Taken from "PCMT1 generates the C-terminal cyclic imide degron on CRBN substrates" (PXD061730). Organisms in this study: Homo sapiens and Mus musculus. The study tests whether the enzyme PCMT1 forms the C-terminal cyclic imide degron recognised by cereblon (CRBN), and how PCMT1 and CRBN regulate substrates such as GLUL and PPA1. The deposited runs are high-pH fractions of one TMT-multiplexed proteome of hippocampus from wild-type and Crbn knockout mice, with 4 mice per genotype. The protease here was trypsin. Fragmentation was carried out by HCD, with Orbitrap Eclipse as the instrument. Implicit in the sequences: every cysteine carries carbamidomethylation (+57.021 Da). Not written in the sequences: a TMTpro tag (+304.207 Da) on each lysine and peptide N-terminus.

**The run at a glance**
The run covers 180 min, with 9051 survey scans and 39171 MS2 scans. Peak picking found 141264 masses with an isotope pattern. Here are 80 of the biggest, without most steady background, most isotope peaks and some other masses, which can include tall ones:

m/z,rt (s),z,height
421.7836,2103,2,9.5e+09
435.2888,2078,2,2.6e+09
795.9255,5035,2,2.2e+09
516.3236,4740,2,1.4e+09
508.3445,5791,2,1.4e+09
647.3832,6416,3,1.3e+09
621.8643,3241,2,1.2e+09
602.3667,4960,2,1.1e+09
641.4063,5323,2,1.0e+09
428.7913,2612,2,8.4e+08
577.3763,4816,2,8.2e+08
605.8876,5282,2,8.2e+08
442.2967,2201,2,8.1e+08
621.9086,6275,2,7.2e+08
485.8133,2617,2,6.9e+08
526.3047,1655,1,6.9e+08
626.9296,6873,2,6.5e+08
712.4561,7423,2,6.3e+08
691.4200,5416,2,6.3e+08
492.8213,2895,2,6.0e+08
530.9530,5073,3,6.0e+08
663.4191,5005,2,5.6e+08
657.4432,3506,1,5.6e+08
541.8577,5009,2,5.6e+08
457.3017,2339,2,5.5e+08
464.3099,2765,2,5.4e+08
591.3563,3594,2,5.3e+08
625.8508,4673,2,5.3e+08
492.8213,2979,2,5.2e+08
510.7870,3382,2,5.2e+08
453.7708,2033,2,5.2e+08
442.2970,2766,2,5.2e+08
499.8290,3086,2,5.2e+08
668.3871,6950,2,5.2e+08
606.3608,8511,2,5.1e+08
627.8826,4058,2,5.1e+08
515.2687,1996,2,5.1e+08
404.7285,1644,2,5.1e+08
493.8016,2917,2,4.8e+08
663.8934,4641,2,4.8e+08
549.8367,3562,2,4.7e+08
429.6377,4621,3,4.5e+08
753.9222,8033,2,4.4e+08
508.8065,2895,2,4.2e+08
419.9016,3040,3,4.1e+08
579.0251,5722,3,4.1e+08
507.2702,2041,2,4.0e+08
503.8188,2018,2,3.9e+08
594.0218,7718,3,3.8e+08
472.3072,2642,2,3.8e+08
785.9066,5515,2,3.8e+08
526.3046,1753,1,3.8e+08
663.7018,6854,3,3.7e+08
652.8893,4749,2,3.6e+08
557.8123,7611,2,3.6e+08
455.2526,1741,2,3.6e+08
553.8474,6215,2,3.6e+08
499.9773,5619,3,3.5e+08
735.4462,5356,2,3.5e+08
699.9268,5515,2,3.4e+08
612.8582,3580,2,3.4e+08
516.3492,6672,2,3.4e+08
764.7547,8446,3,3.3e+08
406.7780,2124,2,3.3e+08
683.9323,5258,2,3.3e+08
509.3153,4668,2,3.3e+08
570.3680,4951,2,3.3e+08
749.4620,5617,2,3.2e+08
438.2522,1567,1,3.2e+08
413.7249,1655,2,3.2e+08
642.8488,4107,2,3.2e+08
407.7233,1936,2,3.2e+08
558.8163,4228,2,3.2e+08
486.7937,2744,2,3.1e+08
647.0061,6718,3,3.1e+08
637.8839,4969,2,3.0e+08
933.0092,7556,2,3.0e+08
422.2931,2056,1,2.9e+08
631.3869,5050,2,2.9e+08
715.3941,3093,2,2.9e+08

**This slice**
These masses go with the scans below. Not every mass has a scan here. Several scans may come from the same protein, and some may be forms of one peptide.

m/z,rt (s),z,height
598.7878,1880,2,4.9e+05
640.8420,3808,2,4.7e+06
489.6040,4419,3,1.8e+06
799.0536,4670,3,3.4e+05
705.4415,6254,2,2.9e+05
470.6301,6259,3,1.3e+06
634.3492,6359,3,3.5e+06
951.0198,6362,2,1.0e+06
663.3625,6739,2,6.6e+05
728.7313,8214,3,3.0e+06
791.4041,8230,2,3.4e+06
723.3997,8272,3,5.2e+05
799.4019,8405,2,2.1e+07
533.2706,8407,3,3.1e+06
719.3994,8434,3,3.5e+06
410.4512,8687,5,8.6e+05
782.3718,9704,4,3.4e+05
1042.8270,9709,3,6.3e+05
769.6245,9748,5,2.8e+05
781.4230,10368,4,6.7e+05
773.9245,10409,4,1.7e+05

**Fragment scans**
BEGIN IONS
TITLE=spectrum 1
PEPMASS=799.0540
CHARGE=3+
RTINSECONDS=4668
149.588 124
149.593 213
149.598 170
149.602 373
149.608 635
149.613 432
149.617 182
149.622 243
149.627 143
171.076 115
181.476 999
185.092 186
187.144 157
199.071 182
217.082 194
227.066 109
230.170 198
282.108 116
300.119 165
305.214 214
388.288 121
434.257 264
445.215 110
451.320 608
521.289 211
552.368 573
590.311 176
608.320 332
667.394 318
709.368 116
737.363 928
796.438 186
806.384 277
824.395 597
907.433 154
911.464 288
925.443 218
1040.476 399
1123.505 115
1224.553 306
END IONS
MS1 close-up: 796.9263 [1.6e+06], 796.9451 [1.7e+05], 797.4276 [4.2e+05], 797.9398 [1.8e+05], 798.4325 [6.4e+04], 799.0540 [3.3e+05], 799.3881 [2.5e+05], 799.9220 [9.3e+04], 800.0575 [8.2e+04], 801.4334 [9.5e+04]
Peak annotations: 451.32 is y1 +K, 552.37 is y2 +T, 667.39 is y3 +D, 796.44 is y4 +E, 911.46 is y5 +D, 434.26 is b1 +E, 521.29 is b2 +S, 608.32 is b3 +S, 737.36 is b4 +E, 824.40 is b5 +S, 925.44 is b6 +T, 1040.48 is b7 +N(+0.98), 590.31 is b3-18, 806.38 is b5-18, 907.43 is b6-18, 1123.51 is b8-18, 1224.55 is b9-18, 709.37 is a4, 199.07 is internal SE-18, 217.08 is internal SE, 305.21 is intact tag
Match: ESSESTN(+0.98)TTIEDEDTK (prob. 99%)
Protein: Calcium/calmodulin-dependent protein kinase type II subunit alpha (Camk2a, P11798)

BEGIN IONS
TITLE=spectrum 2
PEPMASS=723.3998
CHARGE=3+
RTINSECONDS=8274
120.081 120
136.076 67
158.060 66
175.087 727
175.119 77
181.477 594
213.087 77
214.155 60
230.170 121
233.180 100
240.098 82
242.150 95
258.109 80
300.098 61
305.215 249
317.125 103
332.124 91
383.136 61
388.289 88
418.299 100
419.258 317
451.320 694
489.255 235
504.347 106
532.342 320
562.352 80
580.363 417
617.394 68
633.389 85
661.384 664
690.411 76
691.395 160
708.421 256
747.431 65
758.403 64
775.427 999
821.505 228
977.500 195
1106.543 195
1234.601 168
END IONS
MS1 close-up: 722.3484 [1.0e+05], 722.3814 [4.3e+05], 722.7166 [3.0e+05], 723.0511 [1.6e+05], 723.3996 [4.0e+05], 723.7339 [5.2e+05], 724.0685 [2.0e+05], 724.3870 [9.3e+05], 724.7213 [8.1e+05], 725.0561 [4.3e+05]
Peak annotations: 451.32 is y1 +K, 580.36 is y2 +E, 708.42 is y3 +Q, 821.51 is y4 +L, 419.26 is b1 +N, 532.34 is b2 +L, 661.38 is b3 +E, 775.43 is b4 +N, 977.50 is b5 +W(+15.99), 1106.54 is b6 +E, 1234.60 is b7 +Q, 562.35 is y2-18, 690.41 is y3-18, 691.40 is y3-17, 758.40 is b4-17, 504.35 is a2, 633.39 is a3, 747.43 is a4, 214.16 is internal QI-28, 240.10 is internal EQ-18, 242.15 is internal QI, 258.11 is internal EQ, 317.13 is internal NW(+15.99), 332.12 is internal W(+15.99)E, 305.22 is intact tag
Match: NLENW(+15.99)EQILQEK (prob. 90%)
Protein: DmX-like protein 2 (Dmxl2, Q8BPN8)

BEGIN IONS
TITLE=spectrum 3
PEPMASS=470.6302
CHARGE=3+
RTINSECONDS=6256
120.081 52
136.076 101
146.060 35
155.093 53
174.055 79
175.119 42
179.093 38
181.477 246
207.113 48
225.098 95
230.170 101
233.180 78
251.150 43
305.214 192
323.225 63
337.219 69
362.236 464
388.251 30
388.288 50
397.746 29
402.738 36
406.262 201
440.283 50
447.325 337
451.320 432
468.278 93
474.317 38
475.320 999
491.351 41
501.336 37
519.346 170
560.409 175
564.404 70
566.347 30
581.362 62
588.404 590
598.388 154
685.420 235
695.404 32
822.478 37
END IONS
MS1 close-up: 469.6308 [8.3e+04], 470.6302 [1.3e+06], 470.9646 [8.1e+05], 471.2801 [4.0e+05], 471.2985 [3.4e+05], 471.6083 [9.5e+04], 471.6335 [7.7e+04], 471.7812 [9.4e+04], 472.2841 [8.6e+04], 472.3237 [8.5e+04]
Peak annotations: 451.32 is y1 +K, 598.39 is y2 +F, 685.42 is y3 +S, 822.48 is y4 +H, 362.24 is b1 +G, 475.32 is b2 +L, 588.40 is b3 +I, 581.36 is y2-17, 402.74 is y4-18^2+, 397.75 is b5-18^2+, 447.33 is a2, 560.41 is a3, 225.10 is internal HS, 251.15 is internal IH, 120.08 is Imm-F, 305.21 is intact tag
Match: GLIHSFK (prob. 99%)
Protein: DmX-like protein 2 (Dmxl2, Q8BPN8)

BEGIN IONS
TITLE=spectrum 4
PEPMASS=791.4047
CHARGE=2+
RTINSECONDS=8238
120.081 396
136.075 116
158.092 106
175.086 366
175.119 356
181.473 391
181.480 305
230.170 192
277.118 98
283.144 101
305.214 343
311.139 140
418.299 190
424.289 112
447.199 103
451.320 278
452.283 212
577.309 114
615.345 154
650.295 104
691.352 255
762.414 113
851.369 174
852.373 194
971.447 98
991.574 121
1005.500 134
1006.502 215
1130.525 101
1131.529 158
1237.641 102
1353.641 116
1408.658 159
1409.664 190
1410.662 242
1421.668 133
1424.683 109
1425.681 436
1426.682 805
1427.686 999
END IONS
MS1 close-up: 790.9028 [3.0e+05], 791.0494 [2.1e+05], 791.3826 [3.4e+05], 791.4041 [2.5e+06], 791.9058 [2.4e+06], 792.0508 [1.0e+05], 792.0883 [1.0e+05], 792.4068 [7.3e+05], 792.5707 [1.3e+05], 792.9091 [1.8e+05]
Peak annotations: 175.12 is y1 +R, 577.31 is y4 +LW(+15.99)S, 691.35 is y5 +N, 1130.53 is y8 +YFE, 452.28 is b1 +F, 615.35 is b2 +Y, 762.41 is b3 +F, 1005.50 is b5 +EN, 158.09 is y1-17, 447.20 is y3-17, 424.29 is a1, 120.08 is Imm-F, 136.08 is Imm-Y, 305.21 is intact tag
Match: FYFENLW(+15.99)SR (prob. 75%); something unlisted (prob. 25%)
Protein: Calcium/calmodulin-dependent protein kinase type II subunit alpha (Camk2a, P11798), if the peptide is right

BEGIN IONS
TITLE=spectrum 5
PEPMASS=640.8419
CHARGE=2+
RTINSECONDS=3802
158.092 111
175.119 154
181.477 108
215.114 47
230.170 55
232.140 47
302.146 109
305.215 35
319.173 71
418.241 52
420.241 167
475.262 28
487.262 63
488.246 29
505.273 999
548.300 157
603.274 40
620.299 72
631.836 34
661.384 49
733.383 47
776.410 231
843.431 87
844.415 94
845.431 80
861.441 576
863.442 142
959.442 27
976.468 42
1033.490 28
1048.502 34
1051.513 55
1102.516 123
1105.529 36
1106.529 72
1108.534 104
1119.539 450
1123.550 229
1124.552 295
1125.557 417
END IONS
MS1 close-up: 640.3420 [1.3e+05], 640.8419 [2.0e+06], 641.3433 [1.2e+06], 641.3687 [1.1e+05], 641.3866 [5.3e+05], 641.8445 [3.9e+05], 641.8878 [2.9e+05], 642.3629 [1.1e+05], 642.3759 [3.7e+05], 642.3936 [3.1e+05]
Peak annotations: 175.12 is y1 +R, 232.14 is y2 +G, 319.17 is y3 +S, 418.24 is y4 +V, 505.27 is y5 +S, 620.30 is y6 +D, 733.38 is y7 +L, 861.44 is y8 +Q, 420.24 is b1 +D, 548.30 is b2 +Q, 661.38 is b3 +L, 776.41 is b4 +D, 863.44 is b5 +S, 158.09 is y1-17, 215.11 is y2-17, 302.15 is y3-17, 487.26 is y5-18, 488.25 is y5-17, 603.27 is y6-17, 843.43 is y8-18, 844.42 is y8-17, 845.43 is b5-18, 631.84 is precursor-18^2+, 305.22 is intact tag
Match: DQLDSVSGR (prob. 99%)
Protein: DmX-like protein 2 (Dmxl2, Q8BPN8)

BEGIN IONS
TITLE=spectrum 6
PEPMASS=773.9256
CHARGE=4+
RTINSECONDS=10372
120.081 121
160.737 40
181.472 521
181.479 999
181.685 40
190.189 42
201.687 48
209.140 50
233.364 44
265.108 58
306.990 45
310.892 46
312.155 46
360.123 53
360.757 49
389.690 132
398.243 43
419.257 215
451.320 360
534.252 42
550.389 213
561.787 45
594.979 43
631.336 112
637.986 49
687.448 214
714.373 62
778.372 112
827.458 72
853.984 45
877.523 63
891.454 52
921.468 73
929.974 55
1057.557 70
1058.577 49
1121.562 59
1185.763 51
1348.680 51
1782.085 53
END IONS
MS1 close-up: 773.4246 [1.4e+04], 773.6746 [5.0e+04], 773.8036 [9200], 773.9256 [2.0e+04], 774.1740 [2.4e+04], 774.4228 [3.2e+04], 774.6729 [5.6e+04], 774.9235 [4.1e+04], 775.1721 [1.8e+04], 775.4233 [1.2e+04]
Peak annotations: 451.32 is y1 +K, 550.39 is y2 +V, 687.45 is y3 +H, 419.26 is b1 +N, 631.34 is b3 +PD, 778.37 is b4 +M(+15.99), 891.45 is b5 +L, 929.97 is b14^2+, 714.37 is b4-64, 827.46 is b5-64, 1121.56 is b7-18, 312.16 is internal PVD, 360.12 is internal PDM(+15.99), 120.08 is Imm-F
Match: NPDM(+15.99)LFTIHPVDGTFLVWHVK selected as M+2 (prob. 90%)
Protein: DmX-like protein 2 (Dmxl2, Q8BPN8)

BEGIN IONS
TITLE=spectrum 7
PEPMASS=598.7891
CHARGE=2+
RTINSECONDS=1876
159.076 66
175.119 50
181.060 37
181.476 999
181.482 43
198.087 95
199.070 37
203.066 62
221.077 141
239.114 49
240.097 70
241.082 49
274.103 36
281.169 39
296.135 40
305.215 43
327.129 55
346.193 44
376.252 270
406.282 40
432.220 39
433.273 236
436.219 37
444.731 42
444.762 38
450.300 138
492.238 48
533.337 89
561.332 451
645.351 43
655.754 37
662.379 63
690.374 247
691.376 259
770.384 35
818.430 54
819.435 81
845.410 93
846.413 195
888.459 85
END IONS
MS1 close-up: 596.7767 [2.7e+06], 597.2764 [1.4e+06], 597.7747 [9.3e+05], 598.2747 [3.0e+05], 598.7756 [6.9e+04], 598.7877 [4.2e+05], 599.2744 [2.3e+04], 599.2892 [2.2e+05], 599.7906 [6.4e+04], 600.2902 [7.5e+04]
Peak annotations: 221.08 is y2 +SD, 376.25 is b1 +A, 433.27 is b2 +G, 561.33 is b3 +Q, 690.37 is b4 +E, 818.43 is b5 +Q, 203.07 is y2-18, 274.10 is y3-18, 533.34 is a3, 662.38 is a4, 305.22 is intact tag
Match: AGQEQSASD (prob. 99%)
Protein: DmX-like protein 2 (Dmxl2, Q8BPN8)

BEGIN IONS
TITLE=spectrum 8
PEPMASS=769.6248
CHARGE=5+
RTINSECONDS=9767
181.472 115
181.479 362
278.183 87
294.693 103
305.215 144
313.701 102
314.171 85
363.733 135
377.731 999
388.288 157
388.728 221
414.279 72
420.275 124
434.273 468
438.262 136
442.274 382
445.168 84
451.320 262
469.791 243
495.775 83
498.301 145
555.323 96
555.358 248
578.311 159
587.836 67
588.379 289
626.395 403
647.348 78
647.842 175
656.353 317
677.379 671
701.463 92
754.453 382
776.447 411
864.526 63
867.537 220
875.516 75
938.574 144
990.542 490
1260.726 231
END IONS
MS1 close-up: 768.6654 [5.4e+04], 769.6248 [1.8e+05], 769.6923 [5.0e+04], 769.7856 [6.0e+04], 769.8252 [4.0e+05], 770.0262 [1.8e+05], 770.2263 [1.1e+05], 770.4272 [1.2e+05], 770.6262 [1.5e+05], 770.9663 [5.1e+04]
Peak annotations: 451.32 is y1 +K, 588.38 is y2 +H, 294.69 is y2^2+, 701.46 is y3 +I, 864.53 is y4 +Y, 1260.73 is y8, 578.31 is b3 +EGS, 677.38 is b4 +V, 776.45 is b5 +V, 875.52 is b6 +V, 990.54 is b7 +D, 314.17 is internal VVD, 305.22 is intact tag
Match: EGSVVVDLAAEAGGNFETTKPGELYIHK (prob. 90%)
Protein: NAD(P) transhydrogenase, mitochondrial (NNT, Q13423, Homo sapiens)

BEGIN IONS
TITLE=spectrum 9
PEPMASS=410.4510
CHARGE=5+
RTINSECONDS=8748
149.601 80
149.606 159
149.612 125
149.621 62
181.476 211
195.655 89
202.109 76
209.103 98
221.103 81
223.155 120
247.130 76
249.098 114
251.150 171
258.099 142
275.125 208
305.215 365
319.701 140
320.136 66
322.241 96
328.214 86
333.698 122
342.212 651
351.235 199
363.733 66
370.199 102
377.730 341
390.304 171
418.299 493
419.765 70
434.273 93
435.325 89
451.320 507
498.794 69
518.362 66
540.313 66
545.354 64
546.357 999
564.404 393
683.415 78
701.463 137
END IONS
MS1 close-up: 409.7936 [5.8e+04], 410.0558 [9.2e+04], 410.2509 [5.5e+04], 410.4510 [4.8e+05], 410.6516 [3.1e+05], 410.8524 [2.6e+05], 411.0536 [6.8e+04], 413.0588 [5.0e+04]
Peak annotations: 451.32 is y1 +K, 564.40 is y2 +L, 701.46 is y3 +H, 351.24 is y3^2+, 419.77 is y4^2+ +H, 418.30 is b1 +I, 546.36 is b2 +Q, 683.42 is b3 +H, 342.21 is b3^2+, 377.73 is b4^2+ +A, 434.27 is b5^2+ +L, 498.79 is b6^2+ +E, 333.70 is b3-17^2+, 540.31 is b7-18^2+, 390.30 is a1, 518.36 is a2, 209.10 is internal HA, 223.16 is internal IH-28, 247.13 is internal HH-28, 251.15 is internal IH, 275.13 is internal HH, 305.22 is intact tag
Match: IQHALETIHHLK (prob. 99%)
Protein: DmX-like protein 2 (Dmxl2, Q8BPN8)

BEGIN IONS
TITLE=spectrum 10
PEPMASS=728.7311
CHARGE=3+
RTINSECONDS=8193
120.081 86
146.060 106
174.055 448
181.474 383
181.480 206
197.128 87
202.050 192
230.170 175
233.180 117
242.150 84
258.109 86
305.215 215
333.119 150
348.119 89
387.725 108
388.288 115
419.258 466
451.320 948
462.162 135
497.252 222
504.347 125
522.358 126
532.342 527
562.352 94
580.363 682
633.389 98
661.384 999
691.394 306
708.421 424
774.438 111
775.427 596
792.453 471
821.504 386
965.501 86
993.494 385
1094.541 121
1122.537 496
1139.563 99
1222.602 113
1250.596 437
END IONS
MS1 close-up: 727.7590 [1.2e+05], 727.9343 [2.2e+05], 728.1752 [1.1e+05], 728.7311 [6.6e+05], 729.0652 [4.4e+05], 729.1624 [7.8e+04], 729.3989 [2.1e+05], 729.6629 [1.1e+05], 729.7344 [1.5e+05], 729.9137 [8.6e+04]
Relative to scan 2, this peptide measures about 15.99 Da heavier. Recurring here: scan 2's b1, b2, b3, b4, y1, y2, y3 and y4. Moved by the same mass: scan 2's b5 to 993.49, b6 to 1122.54, b7 to 1250.60.
Peak annotations: 451.32 is y1 +K, 580.36 is y2 +E, 708.42 is y3 +Q, 821.50 is y4 +L, 419.26 is b1 +N, 532.34 is b2 +L, 661.38 is b3 +E, 775.43 is b4 +N, 993.49 is b5 +W(+31.99), 1122.54 is b6 +E, 1250.60 is b7 +Q, 562.35 is y2-18, 691.39 is y3-17, 504.35 is a2, 633.39 is a3, 965.50 is a5, 1094.54 is a6, 1222.60 is a7, 242.15 is internal QI, 258.11 is internal EQ, 333.12 is internal NW(+31.99), 348.12 is internal W(+31.99)E, 462.16 is internal ENW(+31.99), 305.22 is intact tag
Match: NLENW(+31.99)EQILQEK (prob. 90%)
Protein: DmX-like protein 2 (Dmxl2, Q8BPN8)

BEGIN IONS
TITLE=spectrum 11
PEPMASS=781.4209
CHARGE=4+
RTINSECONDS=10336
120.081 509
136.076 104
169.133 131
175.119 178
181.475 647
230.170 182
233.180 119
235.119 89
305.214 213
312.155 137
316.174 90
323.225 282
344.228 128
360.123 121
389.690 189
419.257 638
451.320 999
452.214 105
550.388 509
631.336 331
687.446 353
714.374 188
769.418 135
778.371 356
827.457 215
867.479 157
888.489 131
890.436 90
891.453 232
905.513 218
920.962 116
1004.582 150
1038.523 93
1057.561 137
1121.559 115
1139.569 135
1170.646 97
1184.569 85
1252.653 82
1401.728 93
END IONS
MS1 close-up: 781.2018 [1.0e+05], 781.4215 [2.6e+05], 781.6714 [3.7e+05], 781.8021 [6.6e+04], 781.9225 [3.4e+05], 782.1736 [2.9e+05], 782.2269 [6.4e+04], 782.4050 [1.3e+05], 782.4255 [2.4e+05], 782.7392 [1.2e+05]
Peak annotations: 451.32 is y1 +K, 550.39 is y2 +V, 687.45 is y3 +H, 344.23 is y3^2+, 905.51 is y4 +W(+31.99), 1004.58 is y5 +V, 769.42 is y10^2+, 867.48 is y12^2+ +PV, 419.26 is b1 +N, 631.34 is b3 +PD, 778.37 is b4 +M(+15.99), 891.45 is b5 +L, 1038.52 is b6 +F, 1139.57 is b7 +T, 1252.65 is b8 +I, 888.49 is y4-17, 714.37 is b4-64, 827.46 is b5-64, 1121.56 is b7-18, 920.96 is b14-18^2+, 235.12 is internal HP, 312.16 is internal PVD, 360.12 is internal PDM(+15.99), 120.08 is Imm-F, 305.21 is intact tag
Match: NPDM(+15.99)LFTIHPVDGTFLVW(+31.99)HVK (prob. 90%)
Protein: DmX-like protein 2 (Dmxl2, Q8BPN8)

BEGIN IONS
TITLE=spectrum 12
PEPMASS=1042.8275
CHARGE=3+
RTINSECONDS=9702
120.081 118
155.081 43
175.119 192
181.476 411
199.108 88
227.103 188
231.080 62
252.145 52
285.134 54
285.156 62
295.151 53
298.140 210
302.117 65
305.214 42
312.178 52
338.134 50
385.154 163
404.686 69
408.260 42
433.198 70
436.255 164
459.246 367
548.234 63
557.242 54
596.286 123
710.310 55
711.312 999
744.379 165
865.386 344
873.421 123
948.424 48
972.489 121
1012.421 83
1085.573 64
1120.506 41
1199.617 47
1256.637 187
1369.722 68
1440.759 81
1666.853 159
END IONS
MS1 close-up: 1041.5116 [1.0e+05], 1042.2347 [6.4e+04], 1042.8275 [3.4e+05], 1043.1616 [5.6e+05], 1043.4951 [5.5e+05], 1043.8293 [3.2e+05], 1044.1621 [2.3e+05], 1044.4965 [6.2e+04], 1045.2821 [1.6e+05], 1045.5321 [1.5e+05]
Peak annotations: 175.12 is y1 +R, 312.18 is y2 +H, 459.25 is y3 +F, 744.38 is y6 +GLD, 873.42 is y7 +E, 972.49 is y8 +V, 1085.57 is y9 +L, 1199.62 is y10 +N, 1256.64 is y11 +G, 1369.72 is y12 +L, 1440.76 is y13 +A, 1666.85 is y15 +PE, 436.26 is b1 +M, 596.29 is b2 +C, 711.31 is b3 +D, 865.39 is b5 +PG, 1012.42 is b6 +M(+15.99), 295.15 is y2-17, 557.24 is y4-17, 948.42 is b6-64, 1120.51 is b8-64, 408.26 is a1, 155.08 is internal PG, 199.11 is internal EP-28, 227.10 is internal EP, 285.13 is internal FH, 285.16 is internal LGN, 298.14 is internal PEA, 302.12 is internal PGM(+15.99), 120.08 is Imm-F, 305.21 is intact tag
Match: MCDPGM(+15.99)TAFEPEALGNLVEGLDFHR (prob. 99%)
Protein: Calcium/calmodulin-dependent protein kinase type II subunit alpha (Camk2a, P11798)

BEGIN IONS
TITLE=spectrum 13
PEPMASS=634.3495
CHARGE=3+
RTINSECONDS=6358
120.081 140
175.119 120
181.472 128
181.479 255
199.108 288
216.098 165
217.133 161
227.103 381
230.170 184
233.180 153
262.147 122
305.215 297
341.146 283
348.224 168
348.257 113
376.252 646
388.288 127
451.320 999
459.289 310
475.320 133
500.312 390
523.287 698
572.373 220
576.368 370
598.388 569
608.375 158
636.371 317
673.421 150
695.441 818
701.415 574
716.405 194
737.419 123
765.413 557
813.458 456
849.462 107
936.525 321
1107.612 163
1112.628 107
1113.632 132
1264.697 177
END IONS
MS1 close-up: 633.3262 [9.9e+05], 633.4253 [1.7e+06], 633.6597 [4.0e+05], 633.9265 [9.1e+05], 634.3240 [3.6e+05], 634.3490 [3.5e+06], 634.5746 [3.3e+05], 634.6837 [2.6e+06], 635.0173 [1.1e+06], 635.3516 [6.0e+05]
Peak annotations: 451.32 is y1 +K, 598.39 is y2 +F, 695.44 is y3 +P, 348.22 is y3^2+, 376.25 is b1 +A, 523.29 is b2 +M(+15.99), 636.37 is b3 +L, 765.41 is b4 +E, 459.29 is b2-64, 572.37 is b3-64, 701.42 is b4-64, 348.26 is a1, 608.38 is a3, 737.42 is a4, 199.11 is internal TP, 216.10 is internal NT, 227.10 is internal EP, 341.15 is internal PEN, 120.08 is Imm-F, 305.22 is intact tag
Match: AM(+15.99)LEPENTPFK (prob. 99%)
Protein: DmX-like protein 2 (Dmxl2, Q8BPN8)

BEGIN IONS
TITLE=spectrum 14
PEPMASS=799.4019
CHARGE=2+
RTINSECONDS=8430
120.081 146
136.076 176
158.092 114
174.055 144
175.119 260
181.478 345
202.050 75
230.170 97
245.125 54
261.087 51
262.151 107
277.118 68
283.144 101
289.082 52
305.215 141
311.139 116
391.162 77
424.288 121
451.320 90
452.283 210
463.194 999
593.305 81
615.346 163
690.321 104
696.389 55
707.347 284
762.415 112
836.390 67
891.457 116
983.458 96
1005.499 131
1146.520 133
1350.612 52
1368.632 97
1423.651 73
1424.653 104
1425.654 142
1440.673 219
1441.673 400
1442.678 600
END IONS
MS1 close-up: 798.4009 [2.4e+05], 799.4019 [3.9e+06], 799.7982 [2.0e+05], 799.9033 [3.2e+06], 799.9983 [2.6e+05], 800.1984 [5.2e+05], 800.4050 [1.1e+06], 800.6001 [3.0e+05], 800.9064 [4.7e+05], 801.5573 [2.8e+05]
Peak annotations: 175.12 is y1 +R, 262.15 is y2 +S, 593.31 is y4 +LW(+31.99), 707.35 is y5 +N, 836.39 is y6 +E, 983.46 is y7 +F, 1146.52 is y8 +Y, 452.28 is b1 +F, 615.35 is b2 +Y, 762.42 is b3 +F, 891.46 is b4 +E, 1005.50 is b5 +N, 158.09 is y1-17, 245.13 is y2-17, 463.19 is y3-17, 690.32 is y5-17, 424.29 is a1, 277.12 is internal FE, 283.14 is internal YF-28, 311.14 is internal YF, 391.16 is internal FEN, 120.08 is Imm-F, 136.08 is Imm-Y, 305.22 is intact tag
Match: FYFENLW(+31.99)SR (prob. 90%)
Protein: Calcium/calmodulin-dependent protein kinase type II subunit alpha (Camk2a, P11798)

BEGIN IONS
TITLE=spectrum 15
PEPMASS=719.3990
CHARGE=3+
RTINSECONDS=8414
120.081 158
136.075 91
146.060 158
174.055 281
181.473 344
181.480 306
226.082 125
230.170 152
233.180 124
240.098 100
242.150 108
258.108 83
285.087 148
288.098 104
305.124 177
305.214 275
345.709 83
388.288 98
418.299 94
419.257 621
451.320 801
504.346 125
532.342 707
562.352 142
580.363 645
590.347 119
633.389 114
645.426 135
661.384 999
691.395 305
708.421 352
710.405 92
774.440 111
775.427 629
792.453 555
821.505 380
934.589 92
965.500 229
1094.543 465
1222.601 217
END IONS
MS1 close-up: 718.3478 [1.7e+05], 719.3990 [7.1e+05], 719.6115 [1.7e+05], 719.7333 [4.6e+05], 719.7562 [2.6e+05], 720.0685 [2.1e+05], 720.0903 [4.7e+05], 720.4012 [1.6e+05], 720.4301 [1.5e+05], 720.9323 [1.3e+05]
Relative to scan 2, this peptide measures about 12.00 Da lighter. Shared peaks include that scan's b1, b2, b3, b4, y1, y2, y3 and y4. Moved by the same mass: that scan's b5 to 965.50, b6 to 1094.54, b7 to 1222.60.
Peak annotations: 451.32 is y1 +K, 580.36 is y2 +E, 708.42 is y3 +Q, 821.51 is y4 +L, 934.59 is y5 +I, 419.26 is b1 +N, 532.34 is b2 +L, 661.38 is b3 +E, 775.43 is b4 +N, 965.50 is b5 +W(+3.99), 1094.54 is b6 +E, 1222.60 is b7 +Q, 562.35 is y2-18, 345.71 is y3-18^2+, 504.35 is a2, 633.39 is a3, 240.10 is internal EQ-18, 242.15 is internal QI, 258.11 is internal EQ, 305.12 is internal NW(+3.99), 305.21 is intact tag
Match: NLENW(+3.99)EQILQEK (prob. 90%)
Protein: DmX-like protein 2 (Dmxl2, Q8BPN8)

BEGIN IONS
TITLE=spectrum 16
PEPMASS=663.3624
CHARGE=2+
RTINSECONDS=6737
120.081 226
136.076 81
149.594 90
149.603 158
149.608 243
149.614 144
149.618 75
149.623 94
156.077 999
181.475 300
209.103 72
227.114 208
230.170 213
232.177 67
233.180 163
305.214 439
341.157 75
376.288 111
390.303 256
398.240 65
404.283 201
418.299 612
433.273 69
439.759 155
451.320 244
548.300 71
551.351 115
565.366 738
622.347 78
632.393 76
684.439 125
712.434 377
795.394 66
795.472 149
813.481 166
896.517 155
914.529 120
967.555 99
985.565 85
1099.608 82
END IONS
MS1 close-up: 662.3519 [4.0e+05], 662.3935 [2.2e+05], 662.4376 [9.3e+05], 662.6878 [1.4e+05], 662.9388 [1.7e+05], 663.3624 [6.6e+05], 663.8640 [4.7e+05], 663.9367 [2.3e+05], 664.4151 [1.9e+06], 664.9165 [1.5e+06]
Peak annotations: 156.08 is y1 +H, 227.11 is y2 +A, 341.16 is y3 +N, 418.30 is b1 +L, 565.37 is b2 +F, 712.43 is b3 +F, 813.48 is b4 +T, 914.53 is b5 +T, 985.57 is b6 +A, 1099.61 is b7 +N, 209.10 is y2-18, 795.47 is b4-18, 896.52 is b5-18, 967.56 is b6-18, 390.30 is a1, 684.44 is a3, 120.08 is Imm-F, 305.21 is intact tag
Match: LFFTTANAH (prob. 99%)
Protein: DmX-like protein 2 (Dmxl2, Q8BPN8)

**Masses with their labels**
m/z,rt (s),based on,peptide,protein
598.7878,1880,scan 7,AGQEQSASD,Dmxl2
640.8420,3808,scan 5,DQLDSVSGR,Dmxl2
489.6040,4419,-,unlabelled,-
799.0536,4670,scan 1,ESSESTN(+0.98)TTIEDEDTK,Camk2a
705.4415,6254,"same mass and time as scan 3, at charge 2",GLIHSFK,Dmxl2
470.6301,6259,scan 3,GLIHSFK,Dmxl2
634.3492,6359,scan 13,AM(+15.99)LEPENTPFK,Dmxl2
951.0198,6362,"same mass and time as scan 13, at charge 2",AM(+15.99)LEPENTPFK,Dmxl2
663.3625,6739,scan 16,LFFTTANAH,Dmxl2
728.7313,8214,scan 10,NLENW(+31.99)EQILQEK,Dmxl2
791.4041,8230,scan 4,FYFENLW(+15.99)SR (uncertain),"Camk2a, if the peptide is right"
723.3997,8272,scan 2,NLENW(+15.99)EQILQEK,Dmxl2
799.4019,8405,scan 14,FYFENLW(+31.99)SR,Camk2a
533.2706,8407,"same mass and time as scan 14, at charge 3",FYFENLW(+31.99)SR,Camk2a
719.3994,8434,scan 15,NLENW(+3.99)EQILQEK,Dmxl2
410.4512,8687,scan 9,IQHALETIHHLK,Dmxl2
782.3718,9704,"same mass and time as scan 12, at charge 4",MCDPGM(+15.99)TAFEPEALGNLVEGLDFHR,Camk2a
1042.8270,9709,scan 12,MCDPGM(+15.99)TAFEPEALGNLVEGLDFHR,Camk2a
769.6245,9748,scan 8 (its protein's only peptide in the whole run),EGSVVVDLAAEAGGNFETTKPGELYIHK,NNT (rests on one peptide)
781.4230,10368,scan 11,NPDM(+15.99)LFTIHPVDGTFLVW(+31.99)HVK,Dmxl2
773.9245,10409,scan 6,NPDM(+15.99)LFTIHPVDGTFLVWHVK selected as M+2,Dmxl2

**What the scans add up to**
- Scans 1, 12 and 14: 3 peptides of Calcium/calmodulin-dependent protein kinase type II subunit alpha (Camk2a, P11798). These scans cover residues 329-344 and 372-405 of its 478 residues. Scan 4 may belong here too.
- Scans 2, 3, 5, 6, 7, 9, 10, 11, 13, 15 and 16: 8 peptides of DmX-like protein 2 (Dmxl2, Q8BPN8). These scans cover residues 305-316, 505-525, 1883-1891, 1921-1929, 2003-2011, 2545-2556, 2588-2598 and 2971-2977 of its 3032 residues.